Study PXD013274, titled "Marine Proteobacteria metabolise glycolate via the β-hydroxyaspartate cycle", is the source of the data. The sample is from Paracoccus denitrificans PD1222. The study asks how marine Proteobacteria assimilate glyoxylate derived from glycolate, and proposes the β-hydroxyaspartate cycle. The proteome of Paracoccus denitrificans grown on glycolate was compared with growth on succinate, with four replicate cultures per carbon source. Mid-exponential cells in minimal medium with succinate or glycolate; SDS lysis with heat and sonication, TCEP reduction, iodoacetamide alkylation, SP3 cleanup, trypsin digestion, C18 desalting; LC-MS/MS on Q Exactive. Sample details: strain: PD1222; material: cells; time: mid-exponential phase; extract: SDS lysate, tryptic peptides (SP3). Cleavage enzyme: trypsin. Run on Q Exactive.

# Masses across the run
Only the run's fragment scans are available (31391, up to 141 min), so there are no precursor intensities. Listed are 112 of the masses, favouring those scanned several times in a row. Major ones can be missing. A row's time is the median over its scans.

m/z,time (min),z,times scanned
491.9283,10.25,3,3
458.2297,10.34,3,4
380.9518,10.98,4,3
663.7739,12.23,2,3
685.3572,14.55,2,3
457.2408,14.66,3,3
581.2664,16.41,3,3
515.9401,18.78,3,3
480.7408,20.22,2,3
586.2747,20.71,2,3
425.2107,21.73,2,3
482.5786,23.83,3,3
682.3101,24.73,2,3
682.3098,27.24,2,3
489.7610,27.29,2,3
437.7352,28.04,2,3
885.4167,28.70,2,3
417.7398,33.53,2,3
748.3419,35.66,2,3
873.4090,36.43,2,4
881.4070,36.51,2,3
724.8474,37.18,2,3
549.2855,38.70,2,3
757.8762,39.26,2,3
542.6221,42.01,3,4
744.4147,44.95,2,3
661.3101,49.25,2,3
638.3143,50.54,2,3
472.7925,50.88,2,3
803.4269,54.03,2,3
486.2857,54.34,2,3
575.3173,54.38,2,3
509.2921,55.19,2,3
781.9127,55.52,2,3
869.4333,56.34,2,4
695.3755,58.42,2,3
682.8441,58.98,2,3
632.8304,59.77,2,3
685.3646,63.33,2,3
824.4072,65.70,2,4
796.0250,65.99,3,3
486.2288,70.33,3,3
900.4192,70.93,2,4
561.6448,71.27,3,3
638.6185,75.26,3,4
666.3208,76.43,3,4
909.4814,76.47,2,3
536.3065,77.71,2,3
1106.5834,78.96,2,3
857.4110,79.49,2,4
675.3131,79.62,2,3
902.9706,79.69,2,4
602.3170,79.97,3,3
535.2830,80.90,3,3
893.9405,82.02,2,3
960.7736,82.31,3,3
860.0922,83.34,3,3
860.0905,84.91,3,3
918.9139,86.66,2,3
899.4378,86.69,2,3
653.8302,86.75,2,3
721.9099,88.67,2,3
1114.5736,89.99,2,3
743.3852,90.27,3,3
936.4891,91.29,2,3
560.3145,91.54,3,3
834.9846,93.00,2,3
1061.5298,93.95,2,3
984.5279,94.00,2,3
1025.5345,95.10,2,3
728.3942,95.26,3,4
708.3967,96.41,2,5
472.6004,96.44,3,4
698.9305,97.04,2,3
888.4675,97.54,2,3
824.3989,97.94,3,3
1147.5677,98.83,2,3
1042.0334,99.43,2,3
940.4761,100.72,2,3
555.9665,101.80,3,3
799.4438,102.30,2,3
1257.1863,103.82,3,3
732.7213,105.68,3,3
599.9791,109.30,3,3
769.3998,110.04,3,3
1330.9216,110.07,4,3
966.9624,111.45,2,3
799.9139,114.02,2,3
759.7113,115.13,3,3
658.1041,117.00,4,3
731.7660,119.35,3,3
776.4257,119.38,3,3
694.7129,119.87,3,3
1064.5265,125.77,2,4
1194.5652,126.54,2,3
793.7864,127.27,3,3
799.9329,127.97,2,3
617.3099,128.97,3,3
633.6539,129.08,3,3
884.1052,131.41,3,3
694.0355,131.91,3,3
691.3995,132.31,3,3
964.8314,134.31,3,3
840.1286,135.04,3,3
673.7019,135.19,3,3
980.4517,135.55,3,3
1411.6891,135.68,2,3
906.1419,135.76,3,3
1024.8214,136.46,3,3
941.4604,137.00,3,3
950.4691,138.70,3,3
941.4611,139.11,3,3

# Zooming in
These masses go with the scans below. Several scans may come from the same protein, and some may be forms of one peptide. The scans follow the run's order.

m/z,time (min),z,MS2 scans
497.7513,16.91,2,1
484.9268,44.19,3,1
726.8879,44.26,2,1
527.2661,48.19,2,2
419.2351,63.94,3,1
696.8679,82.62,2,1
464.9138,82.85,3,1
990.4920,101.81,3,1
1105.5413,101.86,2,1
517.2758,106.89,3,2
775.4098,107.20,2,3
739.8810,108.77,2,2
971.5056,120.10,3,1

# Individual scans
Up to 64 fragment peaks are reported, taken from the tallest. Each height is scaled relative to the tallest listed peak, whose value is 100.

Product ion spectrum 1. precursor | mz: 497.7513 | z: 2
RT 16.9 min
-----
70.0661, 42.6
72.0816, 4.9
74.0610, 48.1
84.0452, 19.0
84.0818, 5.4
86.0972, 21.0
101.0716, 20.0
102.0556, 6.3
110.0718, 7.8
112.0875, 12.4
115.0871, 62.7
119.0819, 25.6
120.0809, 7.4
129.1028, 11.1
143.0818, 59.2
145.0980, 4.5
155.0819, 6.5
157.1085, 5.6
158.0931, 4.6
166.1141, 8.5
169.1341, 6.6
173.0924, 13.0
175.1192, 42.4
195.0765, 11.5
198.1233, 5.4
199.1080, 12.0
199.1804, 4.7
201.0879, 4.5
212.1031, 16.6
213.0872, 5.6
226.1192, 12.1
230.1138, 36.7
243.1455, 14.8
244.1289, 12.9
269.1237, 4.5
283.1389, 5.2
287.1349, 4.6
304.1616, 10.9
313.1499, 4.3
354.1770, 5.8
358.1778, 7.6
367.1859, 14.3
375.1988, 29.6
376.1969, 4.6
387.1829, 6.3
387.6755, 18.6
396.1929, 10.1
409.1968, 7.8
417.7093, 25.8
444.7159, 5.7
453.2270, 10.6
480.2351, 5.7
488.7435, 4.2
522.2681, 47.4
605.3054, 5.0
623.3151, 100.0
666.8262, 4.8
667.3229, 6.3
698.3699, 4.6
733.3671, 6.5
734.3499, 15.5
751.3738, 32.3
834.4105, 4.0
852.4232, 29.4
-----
Candidate: AATQTFAER [0.99]
Source protein: Sulfate ABC transporter, periplasmic sulfate-binding protein (Pden_1798, A1B301)
Assigned peaks:
175.1192 → y1 +R
304.1616 → y2 +E
375.1988 → y3 +A
522.2681 → y4 +F
623.3151 → y5 +T
751.3738 → y6 +Q
852.4232 → y7 +T
143.0818 → b2 +AA
244.1289 → b3 +T
157.1085 → y1-H2O
158.0931 → y1-NH3
287.1349 → y2-NH3
605.3054 → y5-H2O
733.3671 → y6-H2O
734.3499 → y6-NH3
367.1859 → y6-H2O 2+
834.4105 → y7-H2O
417.7093 → y7-H2O 2+
453.2270 → y8-H2O 2+
226.1192 → b3-H2O
354.1770 → b4-H2O
115.0871 → a2
488.7435 → prec-H2O 2+
145.0980 → internal-AT-CO
155.0819 → internal-AT-H2O
173.0924 → internal-AT
201.0879 → internal-AE
212.1031 → internal-TQ-H2O
230.1138 → internal-TQ
74.0610 → imm. T
84.0452 → imm. E-H2O
101.0716 → imm. Q
102.0556 → imm. E
112.0875 → imm. R-NH3
120.0809 → imm. F

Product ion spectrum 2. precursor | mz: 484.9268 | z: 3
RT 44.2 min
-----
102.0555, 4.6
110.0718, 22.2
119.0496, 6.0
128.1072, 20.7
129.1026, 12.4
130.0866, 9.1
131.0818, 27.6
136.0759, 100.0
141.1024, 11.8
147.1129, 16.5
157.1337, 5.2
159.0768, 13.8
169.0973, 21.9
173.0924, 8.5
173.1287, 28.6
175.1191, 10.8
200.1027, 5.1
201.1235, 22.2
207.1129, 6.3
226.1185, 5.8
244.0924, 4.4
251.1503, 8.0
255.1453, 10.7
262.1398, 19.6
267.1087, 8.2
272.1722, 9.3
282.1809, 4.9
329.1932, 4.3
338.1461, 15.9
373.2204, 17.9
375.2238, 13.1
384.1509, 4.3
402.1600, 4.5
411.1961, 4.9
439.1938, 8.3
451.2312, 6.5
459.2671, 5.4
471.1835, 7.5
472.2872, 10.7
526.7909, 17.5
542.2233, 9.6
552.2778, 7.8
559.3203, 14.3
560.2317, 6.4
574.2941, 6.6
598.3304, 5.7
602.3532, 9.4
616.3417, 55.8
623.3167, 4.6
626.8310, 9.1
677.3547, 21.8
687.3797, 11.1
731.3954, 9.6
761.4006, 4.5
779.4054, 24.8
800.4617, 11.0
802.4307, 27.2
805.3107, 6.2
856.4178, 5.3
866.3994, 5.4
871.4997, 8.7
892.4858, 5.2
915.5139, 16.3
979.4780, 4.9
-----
Candidate: VTAEHLAEGGILDK [0.99]
Source protein: Sulfate ABC transporter, periplasmic sulfate-binding protein (Pden_1798, A1B301)
Assigned peaks:
147.1129 → y1 +K
262.1398 → y2 +D
375.2238 → y3 +L
602.3532 → y6 +GGI
731.3954 → y7 +E
802.4307 → y8 +A
915.5139 → y9 +L
526.7909 → y10 2+ +H
626.8310 → y12 2+ +AE
677.3547 → y13 2+ +T
201.1235 → b2 +VT
129.1026 → y1-H2O
130.0866 → y1-NH3
173.1287 → a2
244.0924 → internal-EGG
338.1461 → internal-AEH
439.1938 → internal-TAEH
451.2312 → internal-AEHL
102.0555 → imm. E
110.0718 → imm. H

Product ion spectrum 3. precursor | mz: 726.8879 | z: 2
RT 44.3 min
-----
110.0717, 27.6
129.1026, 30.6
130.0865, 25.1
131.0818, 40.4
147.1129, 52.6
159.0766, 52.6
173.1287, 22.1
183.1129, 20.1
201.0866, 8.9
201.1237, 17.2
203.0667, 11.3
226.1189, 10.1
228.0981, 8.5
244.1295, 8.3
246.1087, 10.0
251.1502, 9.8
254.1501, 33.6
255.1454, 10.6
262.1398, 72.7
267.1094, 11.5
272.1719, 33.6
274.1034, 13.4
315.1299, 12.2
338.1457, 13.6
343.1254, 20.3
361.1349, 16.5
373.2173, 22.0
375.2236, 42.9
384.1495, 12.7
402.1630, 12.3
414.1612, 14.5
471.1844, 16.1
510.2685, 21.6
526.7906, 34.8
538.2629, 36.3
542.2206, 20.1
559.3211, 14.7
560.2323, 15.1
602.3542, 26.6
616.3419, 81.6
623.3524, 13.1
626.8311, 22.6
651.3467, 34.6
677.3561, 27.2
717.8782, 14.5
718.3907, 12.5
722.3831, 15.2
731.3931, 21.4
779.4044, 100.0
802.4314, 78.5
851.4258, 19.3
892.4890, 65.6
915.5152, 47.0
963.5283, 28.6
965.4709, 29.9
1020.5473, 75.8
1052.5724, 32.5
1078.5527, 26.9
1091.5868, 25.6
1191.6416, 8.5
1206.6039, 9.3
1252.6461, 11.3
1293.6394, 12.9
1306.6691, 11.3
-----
Same neutral mass as scan 2, at another charge and at about the same time. Shared peaks include that scan's y3, y6, y7, y8, y9, y10 2+, y12 2+ and y13 2+.
Candidate: VTAEHLAEGGILDK [0.99]
Source protein: Sulfate ABC transporter, periplasmic sulfate-binding protein (Pden_1798, A1B301)
Assigned peaks:
147.1129 → y1 +K
262.1398 → y2 +D
375.2236 → y3 +L
602.3542 → y6 +GGI
731.3931 → y7 +E
802.4314 → y8 +A
915.5152 → y9 +L
1052.5724 → y10 +H
526.7906 → y10 2+
1252.6461 → y12 +AE
626.8311 → y12 2+
677.3561 → y13 2+ +T
201.1237 → b2 +VT
538.2629 → b5 +AEH
651.3467 → b6 +L
722.3831 → b7 +A
851.4258 → b8 +E
965.4709 → b10 +GG
1078.5527 → b11 +I
1191.6416 → b12 +L
1306.6691 → b13 +D
129.1026 → y1-H2O
130.0865 → y1-NH3
244.1295 → y2-H2O
183.1129 → b2-H2O
254.1501 → b3-H2O
173.1287 → a2
510.2685 → a5
623.3524 → a6
717.8782 → prec-H2O 2+
201.0866 → internal-AE
251.1502 → internal-HL
267.1094 → internal-EH
315.1299 → internal-AEGG
338.1457 → internal-AEH
110.0717 → imm. H
Another precursor seems to contribute: SASDAGALYGSVTPR (2+), giving b2 159.0766, b3 246.1087, y2 272.1719, b4 361.1349, y3 373.2173, y5 559.3211, b7 560.2323, y6 616.3419, y7 779.4044, y8 892.4890, y9 963.5283, y10 1020.5473, y11 1091.5868, y13 1293.6394

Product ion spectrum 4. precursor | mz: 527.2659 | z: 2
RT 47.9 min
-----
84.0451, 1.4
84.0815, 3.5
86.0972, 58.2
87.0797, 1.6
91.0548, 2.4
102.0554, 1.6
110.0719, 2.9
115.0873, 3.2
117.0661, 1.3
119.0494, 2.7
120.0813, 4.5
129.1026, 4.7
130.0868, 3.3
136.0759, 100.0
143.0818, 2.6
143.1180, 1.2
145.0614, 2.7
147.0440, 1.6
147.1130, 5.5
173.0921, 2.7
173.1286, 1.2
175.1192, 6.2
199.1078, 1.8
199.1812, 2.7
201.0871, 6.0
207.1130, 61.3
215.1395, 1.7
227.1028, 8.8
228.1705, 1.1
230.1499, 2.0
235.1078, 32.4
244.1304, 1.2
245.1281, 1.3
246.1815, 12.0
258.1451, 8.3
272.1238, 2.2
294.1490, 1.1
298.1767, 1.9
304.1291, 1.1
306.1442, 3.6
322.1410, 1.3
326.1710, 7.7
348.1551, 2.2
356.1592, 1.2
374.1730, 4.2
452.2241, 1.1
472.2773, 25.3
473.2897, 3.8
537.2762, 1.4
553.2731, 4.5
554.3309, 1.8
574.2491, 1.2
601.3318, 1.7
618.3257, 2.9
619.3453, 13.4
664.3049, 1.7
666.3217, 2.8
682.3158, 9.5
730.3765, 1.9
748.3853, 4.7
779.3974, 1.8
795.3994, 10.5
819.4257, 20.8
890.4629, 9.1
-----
Candidate: YAAEFPEVK [0.99]
Source protein: Sulfate ABC transporter, periplasmic sulfate-binding protein (Pden_1798, A1B301)
Assigned peaks:
147.1130 → y1 +K
246.1815 → y2 +V
472.2773 → y4 +PE
619.3453 → y5 +F
748.3853 → y6 +E
819.4257 → y7 +A
890.4629 → y8 +A
235.1078 → b2 +YA
306.1442 → b3 +A
129.1026 → y1-H2O
130.0868 → y1-NH3
228.1705 → y2-H2O
601.3318 → y5-H2O
730.3765 → y6-H2O
207.1130 → a2
115.0873 → internal-AA-CO
143.0818 → internal-AA
173.0921 → internal-AE-CO
199.1078 → internal-PE-CO
201.0871 → internal-AE
227.1028 → internal-PE
245.1281 → internal-FP
272.1238 → internal-AAE
326.1710 → internal-PEV
348.1551 → internal-AEF
356.1592 → internal-EFP-H2O
374.1730 → internal-EFP
84.0451 → imm. E-H2O
84.0815 → imm. K-NH3
102.0554 → imm. E
120.0813 → imm. F
136.0759 → imm. Y

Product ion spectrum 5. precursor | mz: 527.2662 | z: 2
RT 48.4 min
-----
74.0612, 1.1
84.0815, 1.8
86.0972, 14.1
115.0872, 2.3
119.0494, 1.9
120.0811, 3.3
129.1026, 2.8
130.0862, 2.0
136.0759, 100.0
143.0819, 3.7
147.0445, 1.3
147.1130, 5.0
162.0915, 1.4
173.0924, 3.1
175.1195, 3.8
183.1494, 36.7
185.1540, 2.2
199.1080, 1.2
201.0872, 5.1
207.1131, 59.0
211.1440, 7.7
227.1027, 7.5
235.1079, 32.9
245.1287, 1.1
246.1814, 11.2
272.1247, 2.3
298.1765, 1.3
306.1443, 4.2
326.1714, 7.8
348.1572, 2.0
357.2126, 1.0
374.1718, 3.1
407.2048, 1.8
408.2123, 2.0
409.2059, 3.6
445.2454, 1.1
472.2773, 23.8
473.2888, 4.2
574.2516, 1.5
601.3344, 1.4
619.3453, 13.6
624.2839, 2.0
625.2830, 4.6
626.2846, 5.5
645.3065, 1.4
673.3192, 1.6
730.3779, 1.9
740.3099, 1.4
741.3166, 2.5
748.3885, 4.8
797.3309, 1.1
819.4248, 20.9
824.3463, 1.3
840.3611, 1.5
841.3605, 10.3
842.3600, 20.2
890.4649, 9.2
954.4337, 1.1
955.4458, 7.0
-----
Same precursor as scan 4. The peaks in common include that scan's b3, y1, y2, y4, y5, y6, y7 and y8.
Candidate: YAAEFPEVK [0.99]
Source protein: Sulfate ABC transporter, periplasmic sulfate-binding protein (Pden_1798, A1B301)
Assigned peaks:
147.1130 → y1 +K
246.1814 → y2 +V
472.2773 → y4 +PE
619.3453 → y5 +F
748.3885 → y6 +E
819.4248 → y7 +A
890.4649 → y8 +A
235.1079 → b2 +YA
306.1443 → b3 +A
129.1026 → y1-H2O
130.0862 → y1-NH3
357.2126 → y3-H2O
601.3344 → y5-H2O
730.3779 → y6-H2O
207.1131 → a2
115.0872 → internal-AA-CO
143.0819 → internal-AA
173.0924 → internal-AE-CO
199.1080 → internal-PE-CO
201.0872 → internal-AE
227.1027 → internal-PE
245.1287 → internal-FP
272.1247 → internal-AAE
326.1714 → internal-PEV
348.1572 → internal-AEF
374.1718 → internal-EFP
84.0815 → imm. K-NH3
120.0811 → imm. F
136.0759 → imm. Y

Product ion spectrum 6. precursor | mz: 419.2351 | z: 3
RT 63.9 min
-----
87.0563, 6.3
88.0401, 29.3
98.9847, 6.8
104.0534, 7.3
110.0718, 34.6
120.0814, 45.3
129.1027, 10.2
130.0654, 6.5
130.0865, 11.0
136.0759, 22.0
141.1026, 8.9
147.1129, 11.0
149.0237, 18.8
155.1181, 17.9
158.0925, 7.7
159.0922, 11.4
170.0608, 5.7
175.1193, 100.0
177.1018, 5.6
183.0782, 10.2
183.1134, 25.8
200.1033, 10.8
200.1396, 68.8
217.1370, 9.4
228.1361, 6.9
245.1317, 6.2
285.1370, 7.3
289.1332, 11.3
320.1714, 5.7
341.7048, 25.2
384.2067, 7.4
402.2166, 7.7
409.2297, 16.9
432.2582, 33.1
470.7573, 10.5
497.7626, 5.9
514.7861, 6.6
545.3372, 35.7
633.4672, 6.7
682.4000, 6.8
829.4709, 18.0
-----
Candidate: NLAQFHLGSLR [0.99]
Source protein: Putative transcriptional regulator, MerR family (Pden_4523, A1BAP3)
Assigned peaks:
175.1193 → y1 +R
432.2582 → y4 +GSL
545.3372 → y5 +L
682.4000 → y6 +H
341.7048 → y6 2+
829.4709 → y7 +F
514.7861 → y9 2+ +AQ
228.1361 → b2 +NL
158.0925 → y1-NH3
470.7573 → y8-NH3 2+
87.0563 → a1
200.1396 → a2
200.1033 → internal-AQ
285.1370 → internal-FH
110.0718 → imm. H
120.0814 → imm. F

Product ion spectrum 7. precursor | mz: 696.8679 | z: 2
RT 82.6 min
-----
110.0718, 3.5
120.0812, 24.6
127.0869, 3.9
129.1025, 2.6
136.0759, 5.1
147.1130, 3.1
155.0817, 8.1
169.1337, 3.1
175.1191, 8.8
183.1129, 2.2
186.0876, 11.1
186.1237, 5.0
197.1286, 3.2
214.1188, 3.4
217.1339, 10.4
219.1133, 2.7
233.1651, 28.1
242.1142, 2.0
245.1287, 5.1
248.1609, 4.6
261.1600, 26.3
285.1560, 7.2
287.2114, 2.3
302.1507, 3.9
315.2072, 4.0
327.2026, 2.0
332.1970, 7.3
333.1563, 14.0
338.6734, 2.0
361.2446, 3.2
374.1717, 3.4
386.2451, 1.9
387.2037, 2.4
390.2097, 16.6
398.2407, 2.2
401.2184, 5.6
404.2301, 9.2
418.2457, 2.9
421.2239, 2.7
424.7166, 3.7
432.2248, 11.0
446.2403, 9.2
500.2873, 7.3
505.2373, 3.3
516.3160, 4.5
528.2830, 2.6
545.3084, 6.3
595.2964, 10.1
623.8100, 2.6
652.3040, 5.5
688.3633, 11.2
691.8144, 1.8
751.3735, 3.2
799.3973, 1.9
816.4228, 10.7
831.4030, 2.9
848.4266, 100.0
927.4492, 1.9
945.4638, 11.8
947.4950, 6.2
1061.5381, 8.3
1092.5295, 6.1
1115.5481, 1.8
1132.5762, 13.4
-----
Candidate: IFANVPVFDTGGR [0.99]
Source protein: Sulfate ABC transporter, periplasmic sulfate-binding protein (Pden_1798, A1B301)
Assigned peaks:
175.1191 → y1 +R
390.2097 → y4 +TGG
505.2373 → y5 +D
652.3040 → y6 +F
751.3735 → y7 +V
848.4266 → y8 +P
424.7166 → y8 2+
947.4950 → y9 +V
1061.5381 → y10 +N
1132.5762 → y11 +A
261.1600 → b2 +IF
332.1970 → b3 +A
446.2403 → b4 +N
545.3084 → b5 +V
831.4030 → y8-NH3
1115.5481 → y11-NH3
528.2830 → b5-NH3
233.1651 → a2
418.2457 → a4
169.1337 → internal-VP-CO
186.0876 → internal-AN
186.1237 → internal-NV-CO
197.1286 → internal-VP
214.1188 → internal-NV
219.1133 → internal-FA
285.1560 → internal-ANV
333.1563 → internal-FAN
432.2248 → internal-FANV
120.0812 → imm. F

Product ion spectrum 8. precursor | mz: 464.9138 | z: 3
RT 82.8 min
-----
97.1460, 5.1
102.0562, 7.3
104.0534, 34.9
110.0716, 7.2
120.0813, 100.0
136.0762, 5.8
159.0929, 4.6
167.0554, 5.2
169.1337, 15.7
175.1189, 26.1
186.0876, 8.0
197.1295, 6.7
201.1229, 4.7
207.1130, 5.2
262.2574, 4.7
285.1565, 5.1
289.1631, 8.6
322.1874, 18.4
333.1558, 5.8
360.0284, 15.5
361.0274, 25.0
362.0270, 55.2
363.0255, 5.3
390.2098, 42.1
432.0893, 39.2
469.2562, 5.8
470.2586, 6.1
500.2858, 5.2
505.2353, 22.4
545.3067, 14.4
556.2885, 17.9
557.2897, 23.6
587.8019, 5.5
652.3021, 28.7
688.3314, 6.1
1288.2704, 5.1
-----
The same neutral mass as scan 7, at another charge and at about the same time. The peaks in common include that scan's b5, y1, y4, y5 and y6.
Candidate: IFANVPVFDTGGR [0.99]
Source protein: Sulfate ABC transporter, periplasmic sulfate-binding protein (Pden_1798, A1B301)
Assigned peaks:
175.1189 → y1 +R
289.1631 → y3 +GG
390.2098 → y4 +T
505.2353 → y5 +D
652.3021 → y6 +F
545.3067 → b5
169.1337 → internal-VP-CO
186.0876 → internal-AN
197.1295 → internal-VP
285.1565 → internal-ANV
333.1558 → internal-FAN
120.0813 → imm. F

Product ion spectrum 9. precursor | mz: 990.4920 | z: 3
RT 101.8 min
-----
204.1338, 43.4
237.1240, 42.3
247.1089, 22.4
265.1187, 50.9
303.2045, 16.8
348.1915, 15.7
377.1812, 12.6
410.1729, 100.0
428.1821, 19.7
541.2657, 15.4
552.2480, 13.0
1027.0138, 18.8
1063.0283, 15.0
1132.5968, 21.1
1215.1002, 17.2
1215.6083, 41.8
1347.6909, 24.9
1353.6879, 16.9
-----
Candidate: YTYLAAYAYALTQEGGTPEKAQEFVGK [0.90]
Source protein: Sulfate ABC transporter, periplasmic sulfate-binding protein (Pden_1798, A1B301)
Assigned peaks:
204.1338 → y2 +GK
303.2045 → y3 +V
1132.5968 → y10
1347.6909 → y13 +GGT
1027.0138 → y19 2+
1215.1002 → y23 2+
265.1187 → b2 +YT
428.1821 → b3 +Y
541.2657 → b4 +L
247.1089 → b2-H2O
410.1729 → b3-H2O
237.1240 → a2
348.1915 → internal-YLA
377.1812 → internal-AAYA
1215.6083 → y23 2+ isotope

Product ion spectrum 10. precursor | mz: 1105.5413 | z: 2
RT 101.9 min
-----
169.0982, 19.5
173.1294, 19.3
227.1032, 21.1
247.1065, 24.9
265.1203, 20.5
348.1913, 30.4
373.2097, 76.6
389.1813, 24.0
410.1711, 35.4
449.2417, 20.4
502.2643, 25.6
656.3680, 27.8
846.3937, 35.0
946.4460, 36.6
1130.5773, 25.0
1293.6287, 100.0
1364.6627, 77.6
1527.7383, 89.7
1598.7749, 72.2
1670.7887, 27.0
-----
Candidate: YTYLAAYAYALTQEGGTPEK [0.90]
Source protein: Sulfate ABC transporter, periplasmic sulfate-binding protein (Pden_1798, A1B301)
Assigned peaks:
373.2097 → y3 +PEK
946.4460 → y9
1130.5773 → y11 +AL
1293.6287 → y12 +Y
1364.6627 → y13 +A
1527.7383 → y14 +Y
1598.7749 → y15 +A
265.1203 → b2 +YT
846.3937 → b7
247.1065 → b2-H2O
410.1711 → b3-H2O
227.1032 → internal-PE
348.1913 → internal-YLA
449.2417 → internal-TYLA

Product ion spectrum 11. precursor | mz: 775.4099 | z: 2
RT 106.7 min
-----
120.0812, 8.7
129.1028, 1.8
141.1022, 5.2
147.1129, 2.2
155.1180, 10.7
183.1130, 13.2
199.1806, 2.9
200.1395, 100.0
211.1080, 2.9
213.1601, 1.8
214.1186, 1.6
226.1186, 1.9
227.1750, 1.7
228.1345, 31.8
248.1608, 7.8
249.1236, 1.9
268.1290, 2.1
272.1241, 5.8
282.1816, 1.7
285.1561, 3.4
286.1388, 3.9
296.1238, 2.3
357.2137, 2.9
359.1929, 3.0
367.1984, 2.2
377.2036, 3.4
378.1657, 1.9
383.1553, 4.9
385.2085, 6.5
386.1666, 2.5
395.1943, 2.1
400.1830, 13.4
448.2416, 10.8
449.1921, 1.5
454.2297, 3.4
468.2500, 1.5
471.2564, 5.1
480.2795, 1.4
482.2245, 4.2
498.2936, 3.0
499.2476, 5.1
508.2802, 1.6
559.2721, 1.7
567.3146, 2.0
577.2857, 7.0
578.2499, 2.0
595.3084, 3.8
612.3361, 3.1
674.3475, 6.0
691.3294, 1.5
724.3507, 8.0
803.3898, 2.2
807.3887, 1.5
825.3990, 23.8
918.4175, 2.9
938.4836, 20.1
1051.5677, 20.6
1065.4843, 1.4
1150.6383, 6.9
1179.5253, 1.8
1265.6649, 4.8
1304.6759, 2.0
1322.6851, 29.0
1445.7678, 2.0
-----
Candidate: NIGDVLITFEAETK [0.99]
Source protein: Sulfate ABC transporter, periplasmic sulfate-binding protein (Pden_1798, A1B301)
Assigned peaks:
147.1129 → y1 +K
248.1608 → y2 +T
377.2036 → y3 +E
448.2416 → y4 +A
577.2857 → y5 +E
724.3507 → y6 +F
825.3990 → y7 +T
938.4836 → y8 +I
1051.5677 → y9 +L
1150.6383 → y10 +V
1265.6649 → y11 +D
1322.6851 → y12 +G
228.1345 → b2 +NI
285.1561 → b3 +G
400.1830 → b4 +D
499.2476 → b5 +V
612.3361 → b6 +L
129.1028 → y1-H2O
359.1929 → y3-H2O
559.2721 → y5-H2O
807.3887 → y7-H2O
567.3146 → y10-NH3 2+
1304.6759 → y12-H2O
211.1080 → b2-NH3
268.1290 → b3-NH3
383.1553 → b4-NH3
482.2245 → b5-NH3
595.3084 → b6-NH3
200.1395 → a2
471.2564 → a5
213.1601 → internal-VL
249.1236 → internal-TF
272.1241 → internal-GDV
286.1388 → internal-IGD
378.1657 → internal-TFE
385.2085 → internal-IGDV
120.0812 → imm. F
Another precursor seems to contribute: IIQDQLSVFVNFDEPETATR (3+), giving b2 227.1750, y6 674.3475, y7 803.3898, y8 918.4175, y9 1065.4843, y10 1179.5253

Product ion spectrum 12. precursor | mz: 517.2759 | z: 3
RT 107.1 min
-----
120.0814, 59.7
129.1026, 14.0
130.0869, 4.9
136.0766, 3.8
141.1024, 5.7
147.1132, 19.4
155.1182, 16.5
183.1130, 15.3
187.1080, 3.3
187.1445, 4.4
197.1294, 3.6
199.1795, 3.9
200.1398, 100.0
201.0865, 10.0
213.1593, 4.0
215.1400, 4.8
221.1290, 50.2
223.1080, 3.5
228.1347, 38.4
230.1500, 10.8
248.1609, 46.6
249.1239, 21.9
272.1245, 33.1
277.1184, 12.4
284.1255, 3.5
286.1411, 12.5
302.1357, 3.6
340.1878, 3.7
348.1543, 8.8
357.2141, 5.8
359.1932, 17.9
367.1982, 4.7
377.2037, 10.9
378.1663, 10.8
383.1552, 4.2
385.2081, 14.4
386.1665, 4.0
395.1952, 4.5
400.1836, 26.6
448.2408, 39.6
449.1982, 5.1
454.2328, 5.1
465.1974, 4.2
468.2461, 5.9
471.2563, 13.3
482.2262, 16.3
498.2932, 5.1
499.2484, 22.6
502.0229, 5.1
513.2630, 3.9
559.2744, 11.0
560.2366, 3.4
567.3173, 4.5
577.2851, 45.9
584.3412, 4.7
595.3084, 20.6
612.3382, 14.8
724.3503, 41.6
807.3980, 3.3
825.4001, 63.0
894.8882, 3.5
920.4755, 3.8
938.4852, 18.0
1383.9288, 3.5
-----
The same neutral mass as scan 11, in a different charge state and at about the same time. Shared peaks include scan 11's y1, y2, y3, y4, y5, y6, y7 and y8.
Candidate: NIGDVLITFEAETK [0.99]
Source protein: Sulfate ABC transporter, periplasmic sulfate-binding protein (Pden_1798, A1B301)
Assigned peaks:
147.1132 → y1 +K
248.1609 → y2 +T
377.2037 → y3 +E
448.2408 → y4 +A
577.2851 → y5 +E
724.3503 → y6 +F
825.4001 → y7 +T
938.4852 → y8 +I
228.1347 → b2 +NI
400.1836 → b4 +GD
499.2484 → b5 +V
612.3382 → b6 +L
129.1026 → y1-H2O
130.0869 → y1-NH3
230.1500 → y2-H2O
359.1932 → y3-H2O
559.2744 → y5-H2O
920.4755 → y8-H2O
383.1552 → b4-NH3
482.2262 → b5-NH3
595.3084 → b6-NH3
200.1398 → a2
471.2563 → a5
584.3412 → a6
187.1445 → internal-IT-CO
197.1294 → internal-IT-H2O
201.0865 → internal-EA
213.1593 → internal-VL
215.1400 → internal-IT
221.1290 → internal-TF-CO
249.1239 → internal-TF
272.1245 → internal-GDV
277.1184 → internal-FE
284.1255 → internal-AET-H2O
286.1411 → internal-IGD
302.1357 → internal-AET
348.1543 → internal-FEA
378.1663 → internal-TFE
385.2081 → internal-IGDV
120.0814 → imm. F

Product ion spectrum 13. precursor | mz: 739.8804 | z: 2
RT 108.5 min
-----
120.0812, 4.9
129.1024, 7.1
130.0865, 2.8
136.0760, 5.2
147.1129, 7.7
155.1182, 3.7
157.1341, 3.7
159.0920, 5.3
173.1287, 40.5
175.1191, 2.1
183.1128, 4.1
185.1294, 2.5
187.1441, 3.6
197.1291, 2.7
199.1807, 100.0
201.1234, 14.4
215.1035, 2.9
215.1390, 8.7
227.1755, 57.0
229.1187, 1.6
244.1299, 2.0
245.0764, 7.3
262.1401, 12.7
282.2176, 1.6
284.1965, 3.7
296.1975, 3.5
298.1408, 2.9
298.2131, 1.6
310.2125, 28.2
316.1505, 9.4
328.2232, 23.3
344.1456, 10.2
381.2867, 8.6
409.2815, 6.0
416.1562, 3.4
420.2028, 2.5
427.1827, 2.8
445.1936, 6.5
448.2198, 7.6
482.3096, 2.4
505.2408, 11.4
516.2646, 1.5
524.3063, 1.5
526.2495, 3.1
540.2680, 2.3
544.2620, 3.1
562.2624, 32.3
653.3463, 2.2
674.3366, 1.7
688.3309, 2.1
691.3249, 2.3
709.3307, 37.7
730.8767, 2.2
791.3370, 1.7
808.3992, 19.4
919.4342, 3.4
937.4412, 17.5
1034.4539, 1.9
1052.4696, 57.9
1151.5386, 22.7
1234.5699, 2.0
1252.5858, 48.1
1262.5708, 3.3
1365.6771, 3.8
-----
Candidate: LLTVDEVFGGWDK [0.99]
Source protein: Sulfate ABC transporter, periplasmic sulfate-binding protein (Pden_1798, A1B301)
Assigned peaks:
147.1129 → y1 +K
262.1401 → y2 +D
448.2198 → y3 +W
505.2408 → y4 +G
562.2624 → y5 +G
709.3307 → y6 +F
808.3992 → y7 +V
937.4412 → y8 +E
1052.4696 → y9 +D
1151.5386 → y10 +V
1252.5858 → y11 +T
1365.6771 → y12 +L
227.1755 → b2 +LL
328.2232 → b3 +T
129.1024 → y1-H2O
130.0865 → y1-NH3
244.1299 → y2-H2O
691.3249 → y6-H2O
919.4342 → y8-H2O
1034.4539 → y9-H2O
1234.5699 → y11-H2O
674.3366 → y12-H2O 2+
310.2125 → b3-H2O
409.2815 → b4-H2O
524.3063 → b5-H2O
653.3463 → b6-H2O
199.1807 → a2
730.8767 → prec-H2O 2+
173.1287 → internal-TV-CO
183.1128 → internal-TV-H2O
187.1441 → internal-LT-CO
197.1291 → internal-LT-H2O
201.1234 → internal-TV
215.1035 → internal-VD
215.1390 → internal-LT
229.1187 → internal-EV
245.0764 → internal-DE
298.1408 → internal-TVD-H2O
316.1505 → internal-TVD
344.1456 → internal-VDE
416.1562 → internal-GGWD
445.1936 → internal-TVDE
120.0812 → imm. F
159.0920 → imm. W

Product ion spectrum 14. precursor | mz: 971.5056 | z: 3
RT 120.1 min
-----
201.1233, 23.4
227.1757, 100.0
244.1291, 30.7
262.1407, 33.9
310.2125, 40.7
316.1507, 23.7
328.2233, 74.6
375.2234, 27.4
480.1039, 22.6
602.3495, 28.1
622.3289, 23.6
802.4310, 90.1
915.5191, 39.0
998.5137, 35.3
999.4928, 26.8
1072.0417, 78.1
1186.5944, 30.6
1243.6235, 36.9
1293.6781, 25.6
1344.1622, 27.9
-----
Against scan 13, this peptide measures about 1433.75 Da heavier. Recurring here: that scan's b2, b3 and y2.
Candidate: LLTVDEVFGGWDKVTAEHLAEGGILDK [0.90]
Source protein: Sulfate ABC transporter, periplasmic sulfate-binding protein (Pden_1798, A1B301)
Assigned peaks:
262.1407 → y2 +DK
375.2234 → y3 +L
602.3495 → y6 +GGI
802.4310 → y8 +AE
915.5191 → y9 +L
998.5137 → y19 2+
1072.0417 → y20 2+ +F
1243.6235 → y23 2+ +DEV
227.1757 → b2 +LL
328.2233 → b3 +T
999.4928 → b18 2+
244.1291 → y2-H2O
310.2125 → b3-H2O
201.1233 → internal-TV
316.1507 → internal-TVD

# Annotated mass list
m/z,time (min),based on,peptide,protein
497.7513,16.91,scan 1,AATQTFAER,"Sulfate ABC transporter, periplasmic sulfate-binding protein (A1B301)"
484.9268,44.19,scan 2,VTAEHLAEGGILDK,"Sulfate ABC transporter, periplasmic sulfate-binding protein (A1B301)"
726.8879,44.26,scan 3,VTAEHLAEGGILDK,"Sulfate ABC transporter, periplasmic sulfate-binding protein (A1B301)"
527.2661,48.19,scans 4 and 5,YAAEFPEVK,"Sulfate ABC transporter, periplasmic sulfate-binding protein (A1B301)"
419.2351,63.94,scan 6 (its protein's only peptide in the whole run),NLAQFHLGSLR,"Putative transcriptional regulator, MerR family (A1BAP3) (rests on one peptide)"
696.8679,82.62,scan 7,IFANVPVFDTGGR,"Sulfate ABC transporter, periplasmic sulfate-binding protein (A1B301)"
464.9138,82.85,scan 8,IFANVPVFDTGGR,"Sulfate ABC transporter, periplasmic sulfate-binding protein (A1B301)"
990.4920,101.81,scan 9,YTYLAAYAYALTQEGGTPEKAQEFVGK,"Sulfate ABC transporter, periplasmic sulfate-binding protein (A1B301)"
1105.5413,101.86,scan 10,YTYLAAYAYALTQEGGTPEK,"Sulfate ABC transporter, periplasmic sulfate-binding protein (A1B301)"
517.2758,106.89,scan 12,NIGDVLITFEAETK,"Sulfate ABC transporter, periplasmic sulfate-binding protein (A1B301)"
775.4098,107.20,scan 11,NIGDVLITFEAETK,"Sulfate ABC transporter, periplasmic sulfate-binding protein (A1B301)"
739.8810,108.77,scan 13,LLTVDEVFGGWDK,"Sulfate ABC transporter, periplasmic sulfate-binding protein (A1B301)"
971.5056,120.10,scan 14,LLTVDEVFGGWDKVTAEHLAEGGILDK,"Sulfate ABC transporter, periplasmic sulfate-binding protein (A1B301)"

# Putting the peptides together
- Scans 1, 2, 3, 4, 5, 7, 8, 9, 10, 11, 12, 13 and 14: 9 peptides of Sulfate ABC transporter, periplasmic sulfate-binding protein (Pden_1798, A1B301). These scans cover residues 156-218 and 292-327 of its 332 residues.